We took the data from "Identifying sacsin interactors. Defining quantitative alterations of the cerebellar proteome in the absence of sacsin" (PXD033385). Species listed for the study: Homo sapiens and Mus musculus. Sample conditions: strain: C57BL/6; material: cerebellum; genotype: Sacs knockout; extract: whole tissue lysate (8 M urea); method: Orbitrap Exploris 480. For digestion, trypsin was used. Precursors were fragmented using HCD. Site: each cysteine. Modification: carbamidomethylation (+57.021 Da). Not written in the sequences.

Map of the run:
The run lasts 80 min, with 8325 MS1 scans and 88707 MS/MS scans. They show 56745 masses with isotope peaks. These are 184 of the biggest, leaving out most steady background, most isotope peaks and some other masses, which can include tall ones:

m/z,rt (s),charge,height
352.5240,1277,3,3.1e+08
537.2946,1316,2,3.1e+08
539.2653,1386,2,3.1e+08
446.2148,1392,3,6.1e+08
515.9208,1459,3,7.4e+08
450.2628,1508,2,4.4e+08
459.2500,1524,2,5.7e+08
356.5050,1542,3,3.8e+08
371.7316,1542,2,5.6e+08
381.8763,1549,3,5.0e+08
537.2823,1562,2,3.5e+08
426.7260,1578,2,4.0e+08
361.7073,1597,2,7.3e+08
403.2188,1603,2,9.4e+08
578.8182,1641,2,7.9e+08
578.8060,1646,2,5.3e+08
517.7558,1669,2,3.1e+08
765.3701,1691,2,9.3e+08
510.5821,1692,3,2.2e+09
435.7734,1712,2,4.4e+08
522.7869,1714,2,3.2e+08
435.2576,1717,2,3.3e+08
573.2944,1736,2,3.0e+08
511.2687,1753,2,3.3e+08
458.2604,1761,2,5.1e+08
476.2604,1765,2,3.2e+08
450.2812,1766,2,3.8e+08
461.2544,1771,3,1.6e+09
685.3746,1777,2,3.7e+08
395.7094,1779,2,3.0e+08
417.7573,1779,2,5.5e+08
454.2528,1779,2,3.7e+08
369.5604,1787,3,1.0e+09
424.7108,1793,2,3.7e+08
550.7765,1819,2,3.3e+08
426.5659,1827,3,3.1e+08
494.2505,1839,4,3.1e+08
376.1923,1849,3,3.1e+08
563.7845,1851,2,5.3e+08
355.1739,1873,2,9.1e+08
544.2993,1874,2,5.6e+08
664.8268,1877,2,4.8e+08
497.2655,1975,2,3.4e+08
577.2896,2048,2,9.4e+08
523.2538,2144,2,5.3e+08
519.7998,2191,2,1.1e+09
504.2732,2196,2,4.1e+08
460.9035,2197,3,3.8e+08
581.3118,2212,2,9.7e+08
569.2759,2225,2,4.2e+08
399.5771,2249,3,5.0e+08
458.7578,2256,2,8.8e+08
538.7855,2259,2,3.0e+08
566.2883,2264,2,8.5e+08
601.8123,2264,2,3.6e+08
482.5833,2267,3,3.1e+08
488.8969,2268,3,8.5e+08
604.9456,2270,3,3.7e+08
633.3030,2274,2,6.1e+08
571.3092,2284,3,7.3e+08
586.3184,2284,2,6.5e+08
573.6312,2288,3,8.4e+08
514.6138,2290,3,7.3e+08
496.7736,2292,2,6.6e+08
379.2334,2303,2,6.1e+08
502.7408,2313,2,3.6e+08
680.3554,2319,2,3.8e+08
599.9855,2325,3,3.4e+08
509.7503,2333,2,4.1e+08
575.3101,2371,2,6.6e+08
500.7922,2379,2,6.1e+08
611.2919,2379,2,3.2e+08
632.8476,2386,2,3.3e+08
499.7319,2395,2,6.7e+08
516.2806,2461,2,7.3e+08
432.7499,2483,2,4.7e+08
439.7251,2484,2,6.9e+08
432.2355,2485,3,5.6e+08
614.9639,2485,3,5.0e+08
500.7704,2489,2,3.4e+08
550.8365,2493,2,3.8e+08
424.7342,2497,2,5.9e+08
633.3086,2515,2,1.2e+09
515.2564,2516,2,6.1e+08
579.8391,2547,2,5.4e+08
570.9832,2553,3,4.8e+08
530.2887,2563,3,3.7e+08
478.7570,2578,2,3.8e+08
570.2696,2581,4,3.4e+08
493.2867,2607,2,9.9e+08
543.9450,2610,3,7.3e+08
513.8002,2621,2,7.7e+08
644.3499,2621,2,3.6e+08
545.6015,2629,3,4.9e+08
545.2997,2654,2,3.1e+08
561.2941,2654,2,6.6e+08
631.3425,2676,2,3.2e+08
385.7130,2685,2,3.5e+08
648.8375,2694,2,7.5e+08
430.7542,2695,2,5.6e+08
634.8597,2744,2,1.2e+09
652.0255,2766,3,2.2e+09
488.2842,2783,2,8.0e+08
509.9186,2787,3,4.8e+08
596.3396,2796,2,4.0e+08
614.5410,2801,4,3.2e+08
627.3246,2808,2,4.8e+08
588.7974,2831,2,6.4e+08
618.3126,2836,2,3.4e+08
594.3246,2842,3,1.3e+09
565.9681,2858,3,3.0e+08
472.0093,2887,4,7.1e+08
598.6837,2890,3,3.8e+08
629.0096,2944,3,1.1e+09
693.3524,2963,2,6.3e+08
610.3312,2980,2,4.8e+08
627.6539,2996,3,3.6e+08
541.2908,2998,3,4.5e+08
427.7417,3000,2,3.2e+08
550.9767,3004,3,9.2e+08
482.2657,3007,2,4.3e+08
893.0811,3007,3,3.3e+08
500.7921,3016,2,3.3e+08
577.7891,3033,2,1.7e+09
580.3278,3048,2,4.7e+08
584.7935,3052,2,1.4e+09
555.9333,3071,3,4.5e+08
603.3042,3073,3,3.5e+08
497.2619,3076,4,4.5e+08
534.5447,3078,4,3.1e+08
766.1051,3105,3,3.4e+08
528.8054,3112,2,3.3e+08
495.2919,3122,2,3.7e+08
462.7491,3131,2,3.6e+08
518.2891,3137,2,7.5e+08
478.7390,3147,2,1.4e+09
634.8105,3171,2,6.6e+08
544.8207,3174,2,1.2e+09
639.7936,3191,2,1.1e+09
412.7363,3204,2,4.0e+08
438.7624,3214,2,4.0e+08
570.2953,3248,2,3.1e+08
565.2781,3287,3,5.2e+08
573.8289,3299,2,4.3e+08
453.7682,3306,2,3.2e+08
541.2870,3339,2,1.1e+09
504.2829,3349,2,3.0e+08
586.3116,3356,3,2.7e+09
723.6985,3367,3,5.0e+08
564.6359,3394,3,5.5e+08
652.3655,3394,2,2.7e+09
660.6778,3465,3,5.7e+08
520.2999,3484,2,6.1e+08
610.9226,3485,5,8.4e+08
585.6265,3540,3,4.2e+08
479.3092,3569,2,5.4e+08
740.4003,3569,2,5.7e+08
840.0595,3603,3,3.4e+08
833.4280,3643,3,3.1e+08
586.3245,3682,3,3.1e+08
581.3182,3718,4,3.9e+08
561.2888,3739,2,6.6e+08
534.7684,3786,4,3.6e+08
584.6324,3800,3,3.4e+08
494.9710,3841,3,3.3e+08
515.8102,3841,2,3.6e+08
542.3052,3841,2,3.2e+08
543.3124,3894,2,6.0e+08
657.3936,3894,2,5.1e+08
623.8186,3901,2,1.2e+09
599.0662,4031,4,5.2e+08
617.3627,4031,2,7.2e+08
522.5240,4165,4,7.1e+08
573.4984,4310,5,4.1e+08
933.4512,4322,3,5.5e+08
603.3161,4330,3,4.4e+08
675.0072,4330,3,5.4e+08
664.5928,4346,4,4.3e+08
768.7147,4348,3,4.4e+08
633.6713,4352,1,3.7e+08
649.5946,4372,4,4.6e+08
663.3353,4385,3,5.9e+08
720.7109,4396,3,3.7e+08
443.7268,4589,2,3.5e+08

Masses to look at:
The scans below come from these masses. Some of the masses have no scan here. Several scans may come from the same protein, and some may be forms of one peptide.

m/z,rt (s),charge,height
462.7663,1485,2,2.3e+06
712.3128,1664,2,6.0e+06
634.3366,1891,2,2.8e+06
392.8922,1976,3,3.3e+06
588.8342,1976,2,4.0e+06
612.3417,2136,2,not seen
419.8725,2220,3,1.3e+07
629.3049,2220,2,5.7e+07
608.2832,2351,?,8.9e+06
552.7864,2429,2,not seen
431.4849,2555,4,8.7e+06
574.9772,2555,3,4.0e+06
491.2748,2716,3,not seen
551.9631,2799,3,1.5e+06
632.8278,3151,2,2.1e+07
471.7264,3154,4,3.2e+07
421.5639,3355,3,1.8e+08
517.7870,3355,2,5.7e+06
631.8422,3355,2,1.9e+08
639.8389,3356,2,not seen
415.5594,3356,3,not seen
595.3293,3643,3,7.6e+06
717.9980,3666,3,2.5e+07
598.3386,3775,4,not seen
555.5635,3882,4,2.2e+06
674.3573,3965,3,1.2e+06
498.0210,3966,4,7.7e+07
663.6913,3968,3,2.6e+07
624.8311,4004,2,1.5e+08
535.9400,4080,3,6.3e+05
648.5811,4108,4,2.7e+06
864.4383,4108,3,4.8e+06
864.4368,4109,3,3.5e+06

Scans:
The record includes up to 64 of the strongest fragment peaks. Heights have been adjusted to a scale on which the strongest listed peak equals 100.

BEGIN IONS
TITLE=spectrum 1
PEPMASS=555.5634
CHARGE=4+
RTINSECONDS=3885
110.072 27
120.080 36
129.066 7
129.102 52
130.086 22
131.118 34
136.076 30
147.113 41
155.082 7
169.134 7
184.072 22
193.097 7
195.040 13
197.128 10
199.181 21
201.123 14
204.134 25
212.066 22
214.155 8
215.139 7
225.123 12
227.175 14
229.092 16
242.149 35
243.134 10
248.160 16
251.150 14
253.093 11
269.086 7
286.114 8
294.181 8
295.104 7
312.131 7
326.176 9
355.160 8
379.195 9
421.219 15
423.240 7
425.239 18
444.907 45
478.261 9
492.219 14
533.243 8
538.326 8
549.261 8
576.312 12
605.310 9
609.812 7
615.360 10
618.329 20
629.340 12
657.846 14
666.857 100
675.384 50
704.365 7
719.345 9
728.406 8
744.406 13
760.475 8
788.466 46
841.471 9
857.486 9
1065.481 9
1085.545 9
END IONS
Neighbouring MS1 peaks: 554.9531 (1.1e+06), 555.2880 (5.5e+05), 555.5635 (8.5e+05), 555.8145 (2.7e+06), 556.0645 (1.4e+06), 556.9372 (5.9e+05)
Peptide call: IHPVEVLVPGAEHIVHLMTK, probability 0.99
Source protein: Neural cell adhesion molecule L1-like protein (Chl1, P70232)
Peak identities: 666.86 = y12^2, 129.10 = y1-H2O, 675.38 = b6, 788.47 = b7, 444.91 = y12^3, 147.11 = y1, 110.07 = imm. H, 130.09 = y1-NH3, 618.33 = y11^2, 425.24 = PVEV internal, 248.16 = y2, 251.15 = b2, 657.85 = y12-H2O^2, 492.22 = PGAEH internal, 576.31 = b5, 629.34 = y5, 197.13 = PV internal, 379.20 = y3, 538.33 = PVEVL internal, 728.41 = y6, 355.16 = PGAE internal, 760.48 = a7, 155.08 = PG internal, 169.13 = PV-CO internal, 129.07 = GA internal, 609.81 = y11-NH3^2

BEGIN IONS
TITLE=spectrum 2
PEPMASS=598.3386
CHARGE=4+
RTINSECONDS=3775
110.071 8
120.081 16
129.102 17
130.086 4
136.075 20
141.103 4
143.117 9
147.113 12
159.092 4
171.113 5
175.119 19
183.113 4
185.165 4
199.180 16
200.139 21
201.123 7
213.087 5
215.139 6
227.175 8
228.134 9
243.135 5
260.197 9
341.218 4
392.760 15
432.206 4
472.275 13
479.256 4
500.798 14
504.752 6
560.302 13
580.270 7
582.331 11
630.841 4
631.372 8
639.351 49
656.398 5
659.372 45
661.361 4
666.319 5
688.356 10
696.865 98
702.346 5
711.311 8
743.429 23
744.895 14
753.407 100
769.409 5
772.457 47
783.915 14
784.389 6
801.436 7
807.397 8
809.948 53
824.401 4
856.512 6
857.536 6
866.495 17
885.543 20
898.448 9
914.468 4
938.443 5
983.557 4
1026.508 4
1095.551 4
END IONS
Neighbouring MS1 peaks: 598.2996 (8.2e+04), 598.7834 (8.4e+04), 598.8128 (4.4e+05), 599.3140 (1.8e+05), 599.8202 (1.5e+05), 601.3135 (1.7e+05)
Peptide call: KVTSSGVLLLDNYTDRIQVLR, probability 0.99
Source protein: Phosphodiesterase (Pde4b, B1AWC9)
Peak identities: 753.41 = y12^2, 696.87 = y11^2, 809.95 = y13^2, 639.35 = y10^2, 772.46 = b8, 659.37 = b7, 200.14 = QV-CO internal, 136.08 = imm. Y, 885.54 = b9, 175.12 = y1, 866.50 = y14^2, 199.18 = LL-CO internal, 392.76 = y6^2, 744.90 = y12-NH3^2, 500.80 = y8^2, 560.30 = b6, 582.33 = y9^2, 688.36 = y11-NH3^2, 228.13 = QV internal, 227.18 = LL internal, 801.44 = y13-NH3^2, 201.12 = VT internal, 341.22 = IQV internal, 183.11 = VT-H2O internal, 630.84 = y10-NH3^2, 983.56 = y8-NH3

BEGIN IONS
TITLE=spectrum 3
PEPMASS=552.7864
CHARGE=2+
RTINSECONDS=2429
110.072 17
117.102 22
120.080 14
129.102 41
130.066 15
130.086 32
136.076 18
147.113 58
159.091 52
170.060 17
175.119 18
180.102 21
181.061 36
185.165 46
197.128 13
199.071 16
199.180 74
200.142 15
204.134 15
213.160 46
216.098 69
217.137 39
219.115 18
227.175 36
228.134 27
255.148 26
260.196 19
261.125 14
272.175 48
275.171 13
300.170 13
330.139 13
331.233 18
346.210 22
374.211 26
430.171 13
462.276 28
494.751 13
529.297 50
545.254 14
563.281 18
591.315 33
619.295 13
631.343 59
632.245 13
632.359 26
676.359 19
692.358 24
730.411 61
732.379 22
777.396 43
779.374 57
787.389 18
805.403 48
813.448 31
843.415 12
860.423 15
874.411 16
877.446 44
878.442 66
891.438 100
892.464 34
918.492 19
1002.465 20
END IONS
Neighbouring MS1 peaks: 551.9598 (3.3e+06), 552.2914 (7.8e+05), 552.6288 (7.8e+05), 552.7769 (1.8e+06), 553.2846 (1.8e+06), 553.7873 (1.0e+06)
Peptide call: WLELSGANSK, probability 0.99
Source protein: Plexin-A4 (Plxna4, Q80UG2)
Peak identities: 147.11 = y1, 159.09 = imm. W, 272.18 = a2, 805.40 = y8, 129.10 = y1-H2O, 130.09 = y1-NH3, 676.36 = y7, 918.49 = y9, 787.39 = y8-H2O, 563.28 = y6, 300.17 = b2
Looks chimeric with: SQNWEMAIK/2 at m/z 553.77, with 216.10 = b2, 260.20 = y2, 330.14 = b3, 331.23 = y3, 462.28 = y4, 591.32 = y5, 777.40 = y6, 891.44 = y7

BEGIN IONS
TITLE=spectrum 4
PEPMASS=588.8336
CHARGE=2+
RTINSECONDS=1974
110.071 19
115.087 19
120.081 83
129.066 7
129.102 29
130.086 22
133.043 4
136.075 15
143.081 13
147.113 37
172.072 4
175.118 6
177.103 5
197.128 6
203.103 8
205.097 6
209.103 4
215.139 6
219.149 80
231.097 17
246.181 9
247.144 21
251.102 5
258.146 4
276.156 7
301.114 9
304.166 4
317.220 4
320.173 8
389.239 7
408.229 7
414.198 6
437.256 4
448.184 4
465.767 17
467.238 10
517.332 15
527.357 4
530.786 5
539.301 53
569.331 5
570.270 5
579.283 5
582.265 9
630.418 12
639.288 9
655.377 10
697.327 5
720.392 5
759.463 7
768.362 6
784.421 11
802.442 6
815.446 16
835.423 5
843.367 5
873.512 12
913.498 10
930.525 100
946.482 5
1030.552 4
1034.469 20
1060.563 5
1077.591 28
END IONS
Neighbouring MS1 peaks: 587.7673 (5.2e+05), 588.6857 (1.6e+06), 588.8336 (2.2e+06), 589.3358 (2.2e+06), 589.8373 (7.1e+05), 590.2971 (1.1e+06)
Peptide call: VFGNEIKLEK, probability 0.99
Source protein: Nucleolin (Ncl, P09405)
Peak identities: 930.53 = y8, 120.08 = imm. F, 219.15 = a2, 539.30 = y9^2, 147.11 = y1, 129.10 = y1-H2O, 1077.59 = y9, 130.09 = y1-NH3, 247.14 = b2, 465.77 = y8^2, 517.33 = y4, 873.51 = y7, 630.42 = y5, 913.50 = y8-NH3, 301.11 = GNE internal, 389.24 = y3, 759.46 = y6, 276.16 = y2, 205.10 = FG internal, 414.20 = GNEI internal, 530.79 = y9-NH3^2, 1060.56 = y9-NH3, 177.10 = FG-CO internal, 172.07 = GN internal, 304.17 = b3, 258.15 = y2-H2O, 437.26 = y7^2, 448.18 = FGNE internal, 1030.55 = b9

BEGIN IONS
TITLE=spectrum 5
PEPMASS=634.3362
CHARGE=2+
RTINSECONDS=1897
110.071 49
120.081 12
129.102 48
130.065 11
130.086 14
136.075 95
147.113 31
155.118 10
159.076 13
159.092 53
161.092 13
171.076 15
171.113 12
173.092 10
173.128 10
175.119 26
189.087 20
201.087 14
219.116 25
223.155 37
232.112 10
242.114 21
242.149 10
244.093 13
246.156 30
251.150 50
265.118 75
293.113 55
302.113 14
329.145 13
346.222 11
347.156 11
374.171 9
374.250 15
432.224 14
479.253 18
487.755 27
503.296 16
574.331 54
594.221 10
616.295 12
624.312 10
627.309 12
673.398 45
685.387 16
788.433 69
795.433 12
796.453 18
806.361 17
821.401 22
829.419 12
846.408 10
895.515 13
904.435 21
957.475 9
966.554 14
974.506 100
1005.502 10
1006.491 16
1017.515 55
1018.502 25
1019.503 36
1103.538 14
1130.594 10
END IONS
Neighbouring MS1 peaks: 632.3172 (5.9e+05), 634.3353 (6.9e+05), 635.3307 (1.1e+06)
Peptide call: HLIGGLDDVSNK, probability 0.90
Source protein: cGMP-dependent protein kinase 1 (Prkg1, P0C605)
Peak identities: 1017.52 = y10, 251.15 = b2, 110.07 = imm. H, 129.10 = y1-H2O, 223.16 = a2, 147.11 = y1, 821.40 = b8, 904.44 = y9, 130.09 = y1-NH3, 1103.54 = b11-H2O, 829.42 = y8-H2O, 346.22 = b3-H2O, 1130.59 = y11

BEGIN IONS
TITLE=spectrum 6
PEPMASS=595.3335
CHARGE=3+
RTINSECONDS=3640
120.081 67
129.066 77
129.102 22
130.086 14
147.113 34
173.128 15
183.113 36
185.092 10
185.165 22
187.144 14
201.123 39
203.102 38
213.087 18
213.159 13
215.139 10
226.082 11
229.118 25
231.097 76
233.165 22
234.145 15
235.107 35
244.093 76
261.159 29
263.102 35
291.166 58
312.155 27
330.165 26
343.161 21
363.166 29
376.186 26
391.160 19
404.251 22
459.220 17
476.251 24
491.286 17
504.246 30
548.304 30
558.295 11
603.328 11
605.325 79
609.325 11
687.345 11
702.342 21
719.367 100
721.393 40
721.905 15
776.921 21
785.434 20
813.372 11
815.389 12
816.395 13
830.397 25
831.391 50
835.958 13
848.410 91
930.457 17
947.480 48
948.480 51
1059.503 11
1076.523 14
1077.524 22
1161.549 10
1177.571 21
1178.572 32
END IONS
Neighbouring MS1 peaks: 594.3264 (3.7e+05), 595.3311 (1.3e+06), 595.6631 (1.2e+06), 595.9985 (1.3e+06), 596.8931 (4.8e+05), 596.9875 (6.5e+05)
Peptide call: LTQGLQEALDRADLLK, probability 0.90
Source protein: Citron Rho-interacting kinase (Cit, P49025)
Peak identities: 147.11 = y1, 129.10 = y1-H2O, 776.92 = y14-NH3^2, 785.43 = y14^2, 187.14 = y3^2, 130.09 = y1-NH3, 835.96 = y15^2, 215.14 = b2
Looks chimeric with: GADFLVTEVENGGSLGSK/3 at m/z 593.96, with 129.07 = b2, 234.15 = y2, 244.09 = b3, 291.17 = y3, 391.16 = b4, 404.25 = y4, 504.25 = b5, 548.30 = y6, 605.33 = y7, 719.37 = y8, 848.41 = y9, 947.48 = y10, 1076.52 = y11, 1177.57 = y12

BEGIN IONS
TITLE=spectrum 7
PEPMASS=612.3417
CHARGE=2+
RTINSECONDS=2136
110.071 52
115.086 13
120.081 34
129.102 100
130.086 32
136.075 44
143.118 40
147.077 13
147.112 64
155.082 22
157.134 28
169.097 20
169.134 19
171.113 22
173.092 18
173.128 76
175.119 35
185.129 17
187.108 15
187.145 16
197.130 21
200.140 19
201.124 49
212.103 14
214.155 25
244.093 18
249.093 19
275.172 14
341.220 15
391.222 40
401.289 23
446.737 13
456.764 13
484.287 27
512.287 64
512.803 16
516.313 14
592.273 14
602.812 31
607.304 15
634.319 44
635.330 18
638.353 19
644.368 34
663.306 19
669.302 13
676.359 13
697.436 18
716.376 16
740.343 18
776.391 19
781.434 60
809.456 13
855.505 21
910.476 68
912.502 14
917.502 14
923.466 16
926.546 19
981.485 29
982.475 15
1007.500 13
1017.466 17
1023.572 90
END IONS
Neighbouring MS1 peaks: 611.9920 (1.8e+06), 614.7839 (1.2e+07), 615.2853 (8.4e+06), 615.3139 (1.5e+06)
Peptide call: SIIEHQDLLR, probability 0.99
Source protein: Guanine nucleotide exchange protein SMCR8 (Smcr8, Q3UMB5)
Peak identities: 1023.57 = y8, 173.13 = a2, 910.48 = y7, 512.29 = y8^2, 781.43 = y6, 110.07 = imm. H, 201.12 = b2, 391.22 = y6^2, 175.12 = y1, 644.37 = y5, 401.29 = y3, 516.31 = y4, 446.74 = y7-H2O^2

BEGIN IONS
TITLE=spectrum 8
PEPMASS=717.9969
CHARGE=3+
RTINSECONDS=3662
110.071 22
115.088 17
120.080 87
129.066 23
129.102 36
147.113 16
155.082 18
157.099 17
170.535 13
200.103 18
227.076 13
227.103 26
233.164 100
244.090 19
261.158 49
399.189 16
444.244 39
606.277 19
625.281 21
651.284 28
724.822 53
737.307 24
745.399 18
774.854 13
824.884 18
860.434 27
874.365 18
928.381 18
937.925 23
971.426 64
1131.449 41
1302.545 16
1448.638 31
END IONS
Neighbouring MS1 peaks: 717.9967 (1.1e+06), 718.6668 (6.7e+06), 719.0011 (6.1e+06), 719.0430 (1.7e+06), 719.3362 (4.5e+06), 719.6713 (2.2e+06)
Peptide call: FIQDSIFGLCPHMTEDNK, probability 0.99
Source protein: Protein disulfide-isomerase A3 (Pdia3, P27773)
Peak identities: 233.16 = a2, 120.08 = imm. F, 971.43 = y8, 724.82 = y12^2, 261.16 = b2, 1131.45 = y9, 129.10 = y1-H2O, 1448.64 = y12, 651.28 = y11^2, 737.31 = y6, 937.93 = b16-NH3^2, 110.07 = imm. H, 606.28 = y5, 824.88 = y14^2, 874.37 = y7, 147.11 = y1

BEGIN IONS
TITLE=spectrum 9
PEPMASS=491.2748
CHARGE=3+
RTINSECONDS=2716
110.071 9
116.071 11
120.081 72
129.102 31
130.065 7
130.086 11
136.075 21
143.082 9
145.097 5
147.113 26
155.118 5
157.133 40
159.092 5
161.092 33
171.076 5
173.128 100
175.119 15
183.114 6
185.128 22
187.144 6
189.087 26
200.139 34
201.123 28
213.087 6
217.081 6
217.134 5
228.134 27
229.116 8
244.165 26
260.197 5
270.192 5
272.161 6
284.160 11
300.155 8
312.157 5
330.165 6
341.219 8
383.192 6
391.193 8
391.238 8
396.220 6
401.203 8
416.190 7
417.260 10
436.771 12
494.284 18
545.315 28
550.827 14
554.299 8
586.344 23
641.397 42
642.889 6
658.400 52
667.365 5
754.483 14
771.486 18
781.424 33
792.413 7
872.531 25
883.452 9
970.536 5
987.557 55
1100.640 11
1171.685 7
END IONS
Peptide call: none found

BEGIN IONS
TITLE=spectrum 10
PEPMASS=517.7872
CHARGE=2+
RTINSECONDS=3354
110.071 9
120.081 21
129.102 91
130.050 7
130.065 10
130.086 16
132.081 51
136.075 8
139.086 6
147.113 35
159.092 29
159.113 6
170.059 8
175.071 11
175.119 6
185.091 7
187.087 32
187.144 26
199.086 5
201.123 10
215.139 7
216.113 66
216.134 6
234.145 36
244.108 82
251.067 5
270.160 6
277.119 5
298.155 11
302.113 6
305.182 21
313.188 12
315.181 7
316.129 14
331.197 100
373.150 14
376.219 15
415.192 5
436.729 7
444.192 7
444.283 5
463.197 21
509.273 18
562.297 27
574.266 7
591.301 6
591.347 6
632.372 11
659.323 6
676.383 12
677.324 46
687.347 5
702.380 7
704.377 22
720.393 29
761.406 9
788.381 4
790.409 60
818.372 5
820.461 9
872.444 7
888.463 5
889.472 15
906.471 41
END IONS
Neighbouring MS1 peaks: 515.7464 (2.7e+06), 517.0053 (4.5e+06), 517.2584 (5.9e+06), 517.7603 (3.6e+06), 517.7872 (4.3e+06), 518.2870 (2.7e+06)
Peptide call: KWEFIPSK, probability 0.99
Source protein: V-type proton ATPase catalytic subunit A (Atp6v1a, P50516)
Peak identities: 331.20 = y3, 129.10 = y1-H2O, 906.47 = y7, 234.15 = y2, 147.11 = y1, 720.39 = y6, 159.09 = imm. W, 704.38 = b5, 120.08 = imm. F, 463.20 = WEF internal, 509.27 = p-NH3^2, 130.09 = y1-NH3, 676.38 = a5, 313.19 = y3-H2O, 298.16 = b2-NH3, 315.18 = b2, 702.38 = y6-H2O, 574.27 = b4-NH3, 216.13 = y2-H2O, 591.35 = y5, 444.28 = y4, 687.35 = b5-NH3, 888.46 = b7

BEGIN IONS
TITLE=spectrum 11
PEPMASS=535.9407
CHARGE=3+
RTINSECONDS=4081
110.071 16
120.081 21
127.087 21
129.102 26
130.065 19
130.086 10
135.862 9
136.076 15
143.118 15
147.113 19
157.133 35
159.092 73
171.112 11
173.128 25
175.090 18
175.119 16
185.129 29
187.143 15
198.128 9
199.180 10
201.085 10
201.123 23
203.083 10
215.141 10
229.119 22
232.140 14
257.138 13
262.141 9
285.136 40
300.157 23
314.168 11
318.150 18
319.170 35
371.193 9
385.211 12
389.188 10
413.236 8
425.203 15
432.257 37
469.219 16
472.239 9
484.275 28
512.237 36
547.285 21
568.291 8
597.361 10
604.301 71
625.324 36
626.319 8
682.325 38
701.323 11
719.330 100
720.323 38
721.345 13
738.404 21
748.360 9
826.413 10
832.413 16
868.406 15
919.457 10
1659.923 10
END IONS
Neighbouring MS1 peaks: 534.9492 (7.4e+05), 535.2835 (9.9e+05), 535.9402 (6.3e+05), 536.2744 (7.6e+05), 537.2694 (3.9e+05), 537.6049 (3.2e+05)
Peptide call: HFPSVNWLISYS(+27.99)K, probability 0.90
Source protein: V-type proton ATPase catalytic subunit A (Atp6v1a, P50516)
Peak identities: 159.09 = imm. W, 604.30 = y10-NH3^2, 285.14 = b2, 682.33 = b6, 625.32 = y5, 512.24 = y4, 129.10 = y1-H2O, 120.08 = imm. F, 738.40 = y6, 147.11 = y1, 469.22 = b4, 110.07 = imm. H, 425.20 = y3, 868.41 = b7, 136.08 = imm. Y, 257.14 = a2, 721.35 = b12-H2O^2, 130.09 = y1-NH3, 262.14 = y2, 568.29 = b5

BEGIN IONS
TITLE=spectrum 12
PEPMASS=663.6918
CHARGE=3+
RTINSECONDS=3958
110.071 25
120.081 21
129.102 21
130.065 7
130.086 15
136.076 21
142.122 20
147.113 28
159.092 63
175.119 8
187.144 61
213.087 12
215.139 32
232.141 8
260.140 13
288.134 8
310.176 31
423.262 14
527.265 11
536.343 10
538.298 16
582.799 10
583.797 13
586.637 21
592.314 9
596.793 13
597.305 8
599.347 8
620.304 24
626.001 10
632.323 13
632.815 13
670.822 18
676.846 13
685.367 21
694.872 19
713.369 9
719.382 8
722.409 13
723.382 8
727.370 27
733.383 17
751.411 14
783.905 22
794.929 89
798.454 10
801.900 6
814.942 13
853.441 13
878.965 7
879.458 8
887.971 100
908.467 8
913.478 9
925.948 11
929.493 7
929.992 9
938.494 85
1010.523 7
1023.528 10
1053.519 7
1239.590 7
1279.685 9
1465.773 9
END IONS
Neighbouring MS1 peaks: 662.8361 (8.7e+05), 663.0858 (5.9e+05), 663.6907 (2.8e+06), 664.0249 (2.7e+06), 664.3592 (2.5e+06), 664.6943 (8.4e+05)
Peptide call: ITWSIIREHMGEILYK, probability 0.99
Source protein: V-type proton ATPase catalytic subunit A (Atp6v1a, P50516)
Peak identities: 887.97 = y14^2, 794.93 = y13^2, 938.49 = y15^2, 159.09 = imm. W, 187.14 = a2, 215.14 = b2, 310.18 = y2, 147.11 = y1, 727.37 = b12^2, 110.07 = imm. H, 783.91 = b13^2, 129.10 = y1-H2O, 136.08 = imm. Y, 694.87 = y11^2, 130.09 = y1-NH3, 751.41 = y12^2, 423.26 = y3, 722.41 = y6, 260.14 = TW-CO internal, 853.44 = y7, 536.34 = y4, 626.00 = y15^3, 592.31 = y14^3, 913.48 = b15-NH3^2, 929.99 = y15-H2O^2+i, 879.46 = y14-NH3^2, 288.13 = TW internal, 929.49 = y15-H2O^2, 878.97 = y14-H2O^2
Looks chimeric with: ERSLLHGDFHALSSSPDLFSYIR/4 at m/z 662.59, with 175.12 = y1, 538.30 = y4, 599.35 = b5, 685.37 = y5, 798.45 = y6, 1010.52 = y8

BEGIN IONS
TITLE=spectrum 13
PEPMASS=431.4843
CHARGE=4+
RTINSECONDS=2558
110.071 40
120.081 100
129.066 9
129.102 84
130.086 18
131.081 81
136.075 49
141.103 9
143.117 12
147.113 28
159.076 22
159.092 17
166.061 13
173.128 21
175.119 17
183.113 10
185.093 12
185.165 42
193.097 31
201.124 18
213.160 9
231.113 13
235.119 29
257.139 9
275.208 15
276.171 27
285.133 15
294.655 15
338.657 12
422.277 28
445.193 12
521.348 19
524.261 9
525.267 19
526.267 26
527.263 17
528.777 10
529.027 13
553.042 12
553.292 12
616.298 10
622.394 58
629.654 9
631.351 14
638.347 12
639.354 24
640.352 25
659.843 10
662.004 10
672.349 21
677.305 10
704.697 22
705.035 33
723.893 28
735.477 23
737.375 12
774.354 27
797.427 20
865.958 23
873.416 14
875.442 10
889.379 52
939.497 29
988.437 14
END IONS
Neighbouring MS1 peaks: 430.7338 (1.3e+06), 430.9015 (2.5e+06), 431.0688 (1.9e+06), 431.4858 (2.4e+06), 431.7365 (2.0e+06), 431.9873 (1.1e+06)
Peptide call: DPDRGYGAGVITVFKK, probability 0.90
Source protein: ADP-ribosylhydrolase ARH3 (Adprs, Q8CG72)
Peak identities: 120.08 = imm. F, 129.10 = y1-H2O, 622.39 = y5, 889.38 = b9, 136.08 = imm. Y, 422.28 = y3, 147.11 = y1, 735.48 = y6, 521.35 = y4, 130.09 = y1-NH3, 275.21 = y2, 988.44 = b10, 445.19 = b9^2, 185.09 = a2

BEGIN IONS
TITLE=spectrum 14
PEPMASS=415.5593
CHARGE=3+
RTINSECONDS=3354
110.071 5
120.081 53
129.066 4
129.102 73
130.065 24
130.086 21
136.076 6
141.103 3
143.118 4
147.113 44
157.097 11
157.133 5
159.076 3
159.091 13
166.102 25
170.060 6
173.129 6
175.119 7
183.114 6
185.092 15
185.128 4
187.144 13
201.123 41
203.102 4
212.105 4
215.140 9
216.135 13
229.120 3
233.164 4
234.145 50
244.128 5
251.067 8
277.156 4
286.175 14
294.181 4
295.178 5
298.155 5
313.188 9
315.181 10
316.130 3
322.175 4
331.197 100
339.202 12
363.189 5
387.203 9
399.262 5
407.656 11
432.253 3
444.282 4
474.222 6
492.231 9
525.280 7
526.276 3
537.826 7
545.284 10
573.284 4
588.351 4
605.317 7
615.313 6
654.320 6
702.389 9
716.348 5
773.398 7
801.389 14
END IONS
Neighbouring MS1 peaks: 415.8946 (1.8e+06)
Peptide call: DIKWE(-18.01)FIPSK, probability 0.45; else D(-18.01)IKWEFIPSK, probability 0.40; else another sequence or form, probability 0.15
Source protein: V-type proton ATPase catalytic subunit A (Atp6v1a, P50516)
Peak identities, taking the likeliest candidate: 331.20 = y3, 129.10 = y1-H2O, 120.08 = imm. F, 234.15 = y2, 147.11 = y1, 201.12 = a2, 166.10 = y3^2, 130.09 = y1-NH3, 185.09 = PS internal, 801.39 = b6, 216.14 = y2-H2O, 159.09 = imm. W, 339.20 = b3-H2O, 157.10 = y3-H2O^2, 315.18 = KW internal, 702.39 = y6, 313.19 = y3-H2O, 525.28 = b4-H2O, 773.40 = a6, 654.32 = b5, 444.28 = y4, 573.28 = KWE(-18.01)F internal, 229.12 = b2

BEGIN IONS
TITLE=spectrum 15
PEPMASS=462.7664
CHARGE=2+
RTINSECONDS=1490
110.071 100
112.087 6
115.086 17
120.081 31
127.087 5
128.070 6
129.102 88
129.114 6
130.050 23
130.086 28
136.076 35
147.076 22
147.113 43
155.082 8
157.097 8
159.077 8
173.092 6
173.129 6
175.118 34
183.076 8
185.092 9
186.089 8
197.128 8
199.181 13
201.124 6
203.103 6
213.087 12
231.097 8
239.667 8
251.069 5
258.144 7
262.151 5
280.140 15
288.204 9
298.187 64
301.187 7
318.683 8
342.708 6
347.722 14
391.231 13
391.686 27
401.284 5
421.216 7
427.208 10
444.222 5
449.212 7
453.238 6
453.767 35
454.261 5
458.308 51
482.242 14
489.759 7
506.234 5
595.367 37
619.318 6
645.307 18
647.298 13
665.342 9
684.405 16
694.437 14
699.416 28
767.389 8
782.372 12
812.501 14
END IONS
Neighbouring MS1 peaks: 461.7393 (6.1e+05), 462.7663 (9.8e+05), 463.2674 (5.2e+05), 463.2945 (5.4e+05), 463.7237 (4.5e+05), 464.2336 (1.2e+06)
Peptide call: ETVHGLLR, probability 0.99
Source protein: Neural cell adhesion molecule L1-like protein (Chl1, P70232)
Peak identities: 110.07 = imm. H, 298.19 = y5^2, 458.31 = y4, 595.37 = y5, 453.77 = p-H2O^2, 175.12 = y1, 694.44 = y6, 347.72 = y6^2, 213.09 = b2-H2O, 288.20 = y2, 231.10 = b2, 449.21 = b4-H2O, 129.11 = imm. R, 203.10 = a2, 619.32 = b6-H2O, 112.09 = imm. R-NH3, 506.23 = b5-H2O, 401.28 = y3

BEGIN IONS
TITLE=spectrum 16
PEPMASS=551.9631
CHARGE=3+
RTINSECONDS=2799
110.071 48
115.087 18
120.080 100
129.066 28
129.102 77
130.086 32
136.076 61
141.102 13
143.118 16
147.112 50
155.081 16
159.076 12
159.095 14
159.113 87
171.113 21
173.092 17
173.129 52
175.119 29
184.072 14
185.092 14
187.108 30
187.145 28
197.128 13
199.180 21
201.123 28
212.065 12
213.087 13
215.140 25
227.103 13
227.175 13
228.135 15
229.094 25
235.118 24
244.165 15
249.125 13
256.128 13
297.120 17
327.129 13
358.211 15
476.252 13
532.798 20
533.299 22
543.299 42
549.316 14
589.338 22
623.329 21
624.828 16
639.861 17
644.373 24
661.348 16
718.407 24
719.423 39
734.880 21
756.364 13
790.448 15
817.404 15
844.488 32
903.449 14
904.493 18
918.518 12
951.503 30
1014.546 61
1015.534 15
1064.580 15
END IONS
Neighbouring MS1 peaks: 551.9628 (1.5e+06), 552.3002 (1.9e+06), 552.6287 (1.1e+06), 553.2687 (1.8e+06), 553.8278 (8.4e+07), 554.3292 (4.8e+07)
Peptide call: NNFTLLTNLHGAPNK, probability 0.99
Source protein: Phosphodiesterase (Pde4b, B1AWC9)
Peak identities: 120.08 = imm. F, 129.10 = y1-H2O, 147.11 = y1, 110.07 = imm. H, 130.09 = y1-NH3, 951.50 = y9, 229.09 = b2, 533.30 = y10^2+i, 589.34 = y11^2, 623.33 = y6, 532.80 = y10^2, 639.86 = y12^2, 358.21 = y3, 1064.58 = y10, 476.25 = y9^2, 212.07 = b2-NH3

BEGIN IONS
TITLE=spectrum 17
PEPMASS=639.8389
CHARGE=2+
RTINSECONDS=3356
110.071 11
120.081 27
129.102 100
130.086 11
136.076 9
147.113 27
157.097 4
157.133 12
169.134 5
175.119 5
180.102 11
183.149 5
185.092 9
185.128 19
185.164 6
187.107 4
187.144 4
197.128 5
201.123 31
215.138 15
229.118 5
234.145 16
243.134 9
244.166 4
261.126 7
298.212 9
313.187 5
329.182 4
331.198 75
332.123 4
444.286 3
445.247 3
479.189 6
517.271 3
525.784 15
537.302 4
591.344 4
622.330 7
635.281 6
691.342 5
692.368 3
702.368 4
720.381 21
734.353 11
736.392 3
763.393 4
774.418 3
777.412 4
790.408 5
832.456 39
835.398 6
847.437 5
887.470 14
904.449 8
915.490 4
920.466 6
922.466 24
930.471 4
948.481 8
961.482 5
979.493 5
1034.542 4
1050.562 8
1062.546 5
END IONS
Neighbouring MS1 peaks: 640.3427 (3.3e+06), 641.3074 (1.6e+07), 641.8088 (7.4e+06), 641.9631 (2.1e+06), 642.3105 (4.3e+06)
Against scan 10, this peptide measures about 244.10 Da heavier. Shared peaks include that scan's y1, y2, y3, y4 and y5. Moved by the same mass: scan 10's b5 to 948.48 (b7 here).
Peptide call: DIKW(+15.99)EFIPSK, probability 0.75; else another sequence or form, probability 0.25
Source protein: V-type proton ATPase catalytic subunit A (Atp6v1a, P50516), if the peptide is right
Peak identities: 129.10 = y1-H2O, 331.20 = y3, 201.12 = a2, 147.11 = y1, 120.08 = imm. F, 922.47 = y7, 234.15 = y2, 525.78 = y8^2, 130.09 = y1-NH3, 185.09 = PS internal, 948.48 = b7, 1050.56 = y8, 904.45 = y7-H2O, 835.40 = b6, 479.19 = W(+15.99)EF internal, 313.19 = y3-H2O, 229.12 = b2, 157.10 = PS-CO internal, 591.34 = y5, 930.47 = b7-H2O, 332.12 = W(+15.99)E internal, 444.29 = y4, 445.25 = FIPS internal, 517.27 = y8-NH3^2

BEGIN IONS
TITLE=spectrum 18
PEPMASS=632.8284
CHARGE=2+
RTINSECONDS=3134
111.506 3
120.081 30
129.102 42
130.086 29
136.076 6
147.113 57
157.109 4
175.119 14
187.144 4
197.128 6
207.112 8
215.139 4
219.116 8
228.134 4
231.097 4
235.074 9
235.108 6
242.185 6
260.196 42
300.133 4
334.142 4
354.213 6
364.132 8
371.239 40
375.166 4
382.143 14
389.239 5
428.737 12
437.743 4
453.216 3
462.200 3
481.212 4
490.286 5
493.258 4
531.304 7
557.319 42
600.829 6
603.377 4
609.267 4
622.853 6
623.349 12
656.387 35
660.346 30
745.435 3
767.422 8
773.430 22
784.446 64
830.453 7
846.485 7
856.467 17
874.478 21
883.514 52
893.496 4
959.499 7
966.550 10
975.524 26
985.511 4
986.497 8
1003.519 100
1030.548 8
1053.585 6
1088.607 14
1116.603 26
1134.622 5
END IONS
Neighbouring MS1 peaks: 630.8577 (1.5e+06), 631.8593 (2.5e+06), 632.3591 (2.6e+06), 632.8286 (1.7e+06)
Peptide call: FSM(+15.99)VQVWPVR, probability 0.99
Source protein: V-type proton ATPase catalytic subunit A (Atp6v1a, P50516)
Peak identities: 784.45 = y6, 883.51 = y7, 557.32 = y4, 371.24 = y3, 656.39 = y5, 120.08 = imm. F, 175.12 = y1, 382.14 = b3, 966.55 = y8-CH4SO, 364.13 = b3-H2O, 207.11 = a2, 1030.55 = y8, 767.42 = y6-NH3, 354.21 = y3-NH3, 1053.59 = y9-CH4SO, 600.83 = p-CH4SO^2, 235.11 = b2, 334.14 = SM(+15.99)V internal, 481.21 = b4, 157.11 = y1-H2O, 609.27 = b5, 453.22 = a4, 462.20 = SM(+15.99)VQ internal

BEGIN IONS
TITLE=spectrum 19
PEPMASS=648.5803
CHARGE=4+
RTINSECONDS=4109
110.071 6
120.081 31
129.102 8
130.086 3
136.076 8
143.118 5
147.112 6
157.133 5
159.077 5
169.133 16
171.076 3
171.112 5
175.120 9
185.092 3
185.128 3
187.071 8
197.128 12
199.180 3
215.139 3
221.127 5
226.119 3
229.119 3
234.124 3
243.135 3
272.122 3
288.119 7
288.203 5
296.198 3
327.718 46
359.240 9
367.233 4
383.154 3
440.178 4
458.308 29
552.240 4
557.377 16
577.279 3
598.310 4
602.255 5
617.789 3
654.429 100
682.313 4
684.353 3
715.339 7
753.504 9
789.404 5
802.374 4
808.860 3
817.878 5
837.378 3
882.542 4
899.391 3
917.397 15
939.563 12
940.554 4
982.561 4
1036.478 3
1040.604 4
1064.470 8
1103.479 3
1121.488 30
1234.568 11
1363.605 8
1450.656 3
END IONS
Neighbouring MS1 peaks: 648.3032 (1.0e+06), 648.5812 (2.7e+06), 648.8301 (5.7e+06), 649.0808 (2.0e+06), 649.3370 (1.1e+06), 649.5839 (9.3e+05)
Peptide call: TFSHELSDFGLESTTGEVPVVAIR, probability 0.99
Source protein: Protein disulfide-isomerase A3 (Pdia3, P27773)
Peak identities: 654.43 = y6, 327.72 = y6^2, 120.08 = imm. F, 1121.49 = b10, 458.31 = y4, 557.38 = y5, 169.13 = VP-CO internal, 917.40 = b8, 197.13 = VP internal, 939.56 = y9, 1234.57 = b11, 753.50 = y7, 175.12 = y1, 359.24 = y3, 187.07 = GE internal, 1363.61 = b12, 1064.47 = b9, 715.34 = b6, 288.12 = TGE internal, 110.07 = imm. H, 602.26 = b5, 288.20 = y2, 143.12 = GL-CO internal, 221.13 = a2, 157.13 = AI-CO internal, 171.11 = GL internal, 817.88 = b15-H2O^2, 159.08 = TG internal, 1040.60 = y10, 882.54 = y8, 682.31 = b12^2, 367.23 = PVVA internal, 802.37 = b7, 552.24 = b10-H2O^2, 215.14 = EL-CO internal, 899.39 = b8-H2O, 296.20 = VPV internal, 1103.48 = b10-H2O, 1450.66 = b13, 243.14 = EL internal, 1036.48 = a9, 229.12 = EV internal, 185.13 = AI internal, 617.79 = b11^2

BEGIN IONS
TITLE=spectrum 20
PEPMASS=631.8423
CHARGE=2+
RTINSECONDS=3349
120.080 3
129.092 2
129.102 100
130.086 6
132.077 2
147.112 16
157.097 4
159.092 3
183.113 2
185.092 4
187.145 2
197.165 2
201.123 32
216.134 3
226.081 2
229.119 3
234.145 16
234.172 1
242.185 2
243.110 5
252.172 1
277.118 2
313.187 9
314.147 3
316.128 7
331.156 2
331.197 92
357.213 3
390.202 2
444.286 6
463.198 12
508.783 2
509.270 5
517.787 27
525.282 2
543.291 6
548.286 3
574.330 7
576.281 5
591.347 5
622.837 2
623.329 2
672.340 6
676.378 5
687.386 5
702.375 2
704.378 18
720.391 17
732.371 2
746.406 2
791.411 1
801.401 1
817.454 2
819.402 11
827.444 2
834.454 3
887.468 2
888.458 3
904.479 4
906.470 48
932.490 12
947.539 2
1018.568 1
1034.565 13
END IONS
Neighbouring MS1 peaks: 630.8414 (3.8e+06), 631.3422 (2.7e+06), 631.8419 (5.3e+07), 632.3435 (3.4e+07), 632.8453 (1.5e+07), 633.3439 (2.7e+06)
Against scan 10, the neutral mass is about 228.11 Da heavier. The two peak together, so the shorter may have broken off the longer in the ion source. The peaks in common include that scan's y1, y2, y3, y4, y5, y6 and y7. Moved by the same mass: scan 10's b2 to 543.29 (b4 here), b5 to 932.49 (b7 here).
Peptide call: DIKWEFIPSK, probability 0.99
Source protein: V-type proton ATPase catalytic subunit A (Atp6v1a, P50516)
Peak identities: 129.10 = y1-H2O, 331.20 = y3, 906.47 = y7, 201.12 = a2, 517.79 = y8^2, 720.39 = y6, 147.11 = y1, 234.15 = y2, 1034.57 = y8, 463.20 = WEF internal, 932.49 = b7, 819.40 = b6, 313.19 = y3-H2O, 574.33 = y9^2, 316.13 = WE internal, 543.29 = b4, 444.29 = y4, 672.34 = b5, 130.09 = y1-NH3, 509.27 = y8-NH3^2, 576.28 = WEFI internal, 591.35 = y5, 185.09 = PS internal, 157.10 = PS-CO internal, 357.21 = b3, 159.09 = imm. W, 229.12 = b2, 888.46 = y7-H2O, 216.13 = y2-H2O, 120.08 = imm. F, 277.12 = EF internal, 508.78 = y8-H2O^2, 525.28 = b4-H2O, 242.19 = IK internal, 390.20 = EFI internal, 702.38 = y6-H2O, 623.33 = p-NH3^2, 622.84 = p-H2O^2, 791.41 = a6

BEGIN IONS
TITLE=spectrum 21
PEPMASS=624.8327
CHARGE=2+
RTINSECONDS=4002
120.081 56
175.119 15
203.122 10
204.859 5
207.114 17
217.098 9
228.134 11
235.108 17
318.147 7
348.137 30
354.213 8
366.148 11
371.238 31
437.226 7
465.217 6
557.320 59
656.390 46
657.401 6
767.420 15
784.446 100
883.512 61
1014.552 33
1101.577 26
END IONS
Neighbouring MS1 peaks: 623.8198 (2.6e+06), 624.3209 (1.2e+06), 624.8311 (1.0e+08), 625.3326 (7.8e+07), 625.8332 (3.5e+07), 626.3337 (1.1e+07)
Compared with scan 18, this peptide measures about 15.99 Da lighter. Recurring here: scan 18's b2, y1, y3, y4, y5, y6 and y7. Shifted by that mass: that scan's b3 to 366.15, b4 to 465.22, y8 to 1014.55.
Peptide call: FSMVQVWPVR, probability 0.99
Source protein: V-type proton ATPase catalytic subunit A (Atp6v1a, P50516)
Peak identities: 784.45 = y6, 883.51 = y7, 557.32 = y4, 120.08 = imm. F, 656.39 = y5, 1014.55 = y8, 371.24 = y3, 348.14 = b3-H2O, 1101.58 = y9, 207.11 = a2, 235.11 = b2, 175.12 = y1, 767.42 = y6-NH3, 228.13 = VQ internal, 366.15 = b3, 217.10 = b2-H2O, 354.21 = y3-NH3, 318.15 = SMV internal, 465.22 = b4

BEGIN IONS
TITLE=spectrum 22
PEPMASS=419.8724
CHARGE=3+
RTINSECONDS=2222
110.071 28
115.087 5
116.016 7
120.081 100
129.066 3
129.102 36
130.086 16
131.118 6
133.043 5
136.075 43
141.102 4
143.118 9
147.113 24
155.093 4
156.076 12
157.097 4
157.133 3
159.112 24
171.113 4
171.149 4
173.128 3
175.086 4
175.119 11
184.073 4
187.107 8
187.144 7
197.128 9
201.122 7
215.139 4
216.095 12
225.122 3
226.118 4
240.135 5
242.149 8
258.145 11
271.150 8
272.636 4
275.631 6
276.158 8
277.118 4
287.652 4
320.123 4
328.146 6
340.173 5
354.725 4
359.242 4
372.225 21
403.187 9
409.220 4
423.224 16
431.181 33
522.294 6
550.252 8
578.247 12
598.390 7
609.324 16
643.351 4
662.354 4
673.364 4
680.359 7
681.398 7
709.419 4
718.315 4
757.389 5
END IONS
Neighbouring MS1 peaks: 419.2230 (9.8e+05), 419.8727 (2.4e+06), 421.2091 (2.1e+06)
Peptide call: RNCFASVFEK, probability 0.99
Source protein: Actin-related protein 2/3 complex subunit 2 (Arpc2, Q9CVB6)
Peak identities: 120.08 = imm. F, 129.10 = y1-H2O, 431.18 = b3, 147.11 = y1, 159.11 = SV-CO internal, 423.22 = y3, 609.32 = y5, 130.09 = y1-NH3, 578.25 = b4, 216.10 = b3^2, 258.15 = y2-H2O, 403.19 = a3, 276.16 = y2, 187.11 = SV internal, 271.15 = b2, 550.25 = a4, 680.36 = y6, 522.29 = y4, 133.04 = imm. C(cam), 277.12 = FE internal, 662.35 = y6-H2O, 718.32 = b6-H2O

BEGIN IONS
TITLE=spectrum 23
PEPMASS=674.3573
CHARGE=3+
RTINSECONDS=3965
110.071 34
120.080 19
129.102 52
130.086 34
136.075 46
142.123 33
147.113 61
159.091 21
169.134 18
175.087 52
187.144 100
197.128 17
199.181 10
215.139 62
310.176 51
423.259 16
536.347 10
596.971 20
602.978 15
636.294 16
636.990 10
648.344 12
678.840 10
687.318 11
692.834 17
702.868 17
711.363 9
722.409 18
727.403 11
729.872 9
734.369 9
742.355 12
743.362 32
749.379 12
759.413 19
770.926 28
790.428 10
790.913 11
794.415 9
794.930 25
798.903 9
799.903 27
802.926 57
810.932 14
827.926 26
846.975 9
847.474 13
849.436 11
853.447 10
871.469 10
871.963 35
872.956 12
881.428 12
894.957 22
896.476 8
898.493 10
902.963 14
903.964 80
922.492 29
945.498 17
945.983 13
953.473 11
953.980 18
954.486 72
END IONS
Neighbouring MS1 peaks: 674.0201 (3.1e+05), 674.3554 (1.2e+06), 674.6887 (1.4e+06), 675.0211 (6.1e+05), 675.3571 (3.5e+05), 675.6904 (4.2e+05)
Against scan 12, the neutral mass is about 32.00 Da heavier. The peaks in common include that scan's b2, y1, y2, y3, y4, y6, y7 and y13^2. Shifted by that mass, divided by the ion's charge: scan 12's b12^2 to 743.36, b13^2 to 799.90, y14^2 to 903.96, y14^3 to 602.98, y15^2 to 954.49.
Peptide call: ITW(+31.99)SIIREHMGEILYK, probability 0.85; else another sequence or form, probability 0.15
Source protein: V-type proton ATPase catalytic subunit A (Atp6v1a, P50516)
Peak identities: 187.14 = a2, 903.96 = y14^2, 954.49 = y15^2, 215.14 = b2, 147.11 = y1, 129.10 = y1-H2O, 310.18 = y2, 136.08 = imm. Y, 110.07 = imm. H, 130.09 = y1-NH3, 743.36 = b12^2, 799.90 = b13^2, 794.93 = y13^2, 894.96 = y14-H2O^2, 159.09 = imm. W, 722.41 = y6, 197.13 = b2-H2O, 423.26 = y3, 602.98 = y14^3, 678.84 = b11^2, 536.35 = y4, 853.45 = y7

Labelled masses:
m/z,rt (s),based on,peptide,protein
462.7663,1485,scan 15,ETVHGLLR,Chl1
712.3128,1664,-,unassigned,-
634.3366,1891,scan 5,HLIGGLDDVSNK,Prkg1
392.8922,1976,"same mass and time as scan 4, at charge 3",VFGNEIKLEK,Ncl
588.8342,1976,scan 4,VFGNEIKLEK,Ncl
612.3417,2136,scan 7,SIIEHQDLLR,Smcr8
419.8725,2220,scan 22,RNCFASVFEK,Arpc2
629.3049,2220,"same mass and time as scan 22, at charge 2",RNCFASVFEK,Arpc2
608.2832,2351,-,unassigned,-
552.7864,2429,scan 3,WLELSGANSK,Plxna4
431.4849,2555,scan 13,DPDRGYGAGVITVFKK,Adprs
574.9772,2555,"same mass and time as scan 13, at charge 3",DPDRGYGAGVITVFKK,Adprs
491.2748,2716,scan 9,unassigned,-
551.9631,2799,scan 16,NNFTLLTNLHGAPNK,Pde4b
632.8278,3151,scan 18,FSM(+15.99)VQVWPVR,Atp6v1a
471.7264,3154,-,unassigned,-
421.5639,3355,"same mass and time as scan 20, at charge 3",DIKWEFIPSK,Atp6v1a
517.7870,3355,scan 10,KWEFIPSK,Atp6v1a
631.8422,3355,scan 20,DIKWEFIPSK,Atp6v1a
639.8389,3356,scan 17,DIKW(+15.99)EFIPSK (uncertain),"Atp6v1a, if the peptide is right"
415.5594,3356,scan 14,DIKWE(-18.01)FIPSK (site uncertain),Atp6v1a
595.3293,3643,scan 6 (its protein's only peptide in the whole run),LTQGLQEALDRADLLK,Cit (rests on one peptide)
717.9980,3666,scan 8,FIQDSIFGLCPHMTEDNK,Pdia3
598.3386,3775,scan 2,KVTSSGVLLLDNYTDRIQVLR,Pde4b
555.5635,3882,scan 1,IHPVEVLVPGAEHIVHLMTK,Chl1
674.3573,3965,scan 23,ITW(+31.99)SIIREHMGEILYK,Atp6v1a
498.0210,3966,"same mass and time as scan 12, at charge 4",ITWSIIREHMGEILYK,Atp6v1a
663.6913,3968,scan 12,ITWSIIREHMGEILYK,Atp6v1a
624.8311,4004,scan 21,FSMVQVWPVR,Atp6v1a
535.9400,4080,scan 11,HFPSVNWLISYS(+27.99)K,Atp6v1a
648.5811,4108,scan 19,TFSHELSDFGLESTTGEVPVVAIR,Pdia3
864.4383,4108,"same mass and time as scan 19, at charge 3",TFSHELSDFGLESTTGEVPVVAIR,Pdia3
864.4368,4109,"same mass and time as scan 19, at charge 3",TFSHELSDFGLESTTGEVPVVAIR,Pdia3

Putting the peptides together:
- Scans 1 and 15: 2 peptides of Neural cell adhesion molecule L1-like protein (Chl1, P70232). These scans cover residues 836-843 and 1032-1051 of its 1209 residues.
- Scans 2 and 16: 2 peptides of Phosphodiesterase (Pde4b, B1AWC9). These scans cover residues 181-195 and 537-557 of its 736 residues.
- Scans 8 and 19: 2 peptides of Protein disulfide-isomerase A3 (Pdia3, P27773). These scans cover residues 235-252 and 306-329 of its 505 residues.
- Scans 10, 11, 12, 14, 18, 20, 21 and 23: 5 peptides of V-type proton ATPase catalytic subunit A (Atp6v1a, P50516). These scans cover residues 130-139, 203-212, 444-456 and 565-580 of its 617 residues. Scan 17 may belong here too.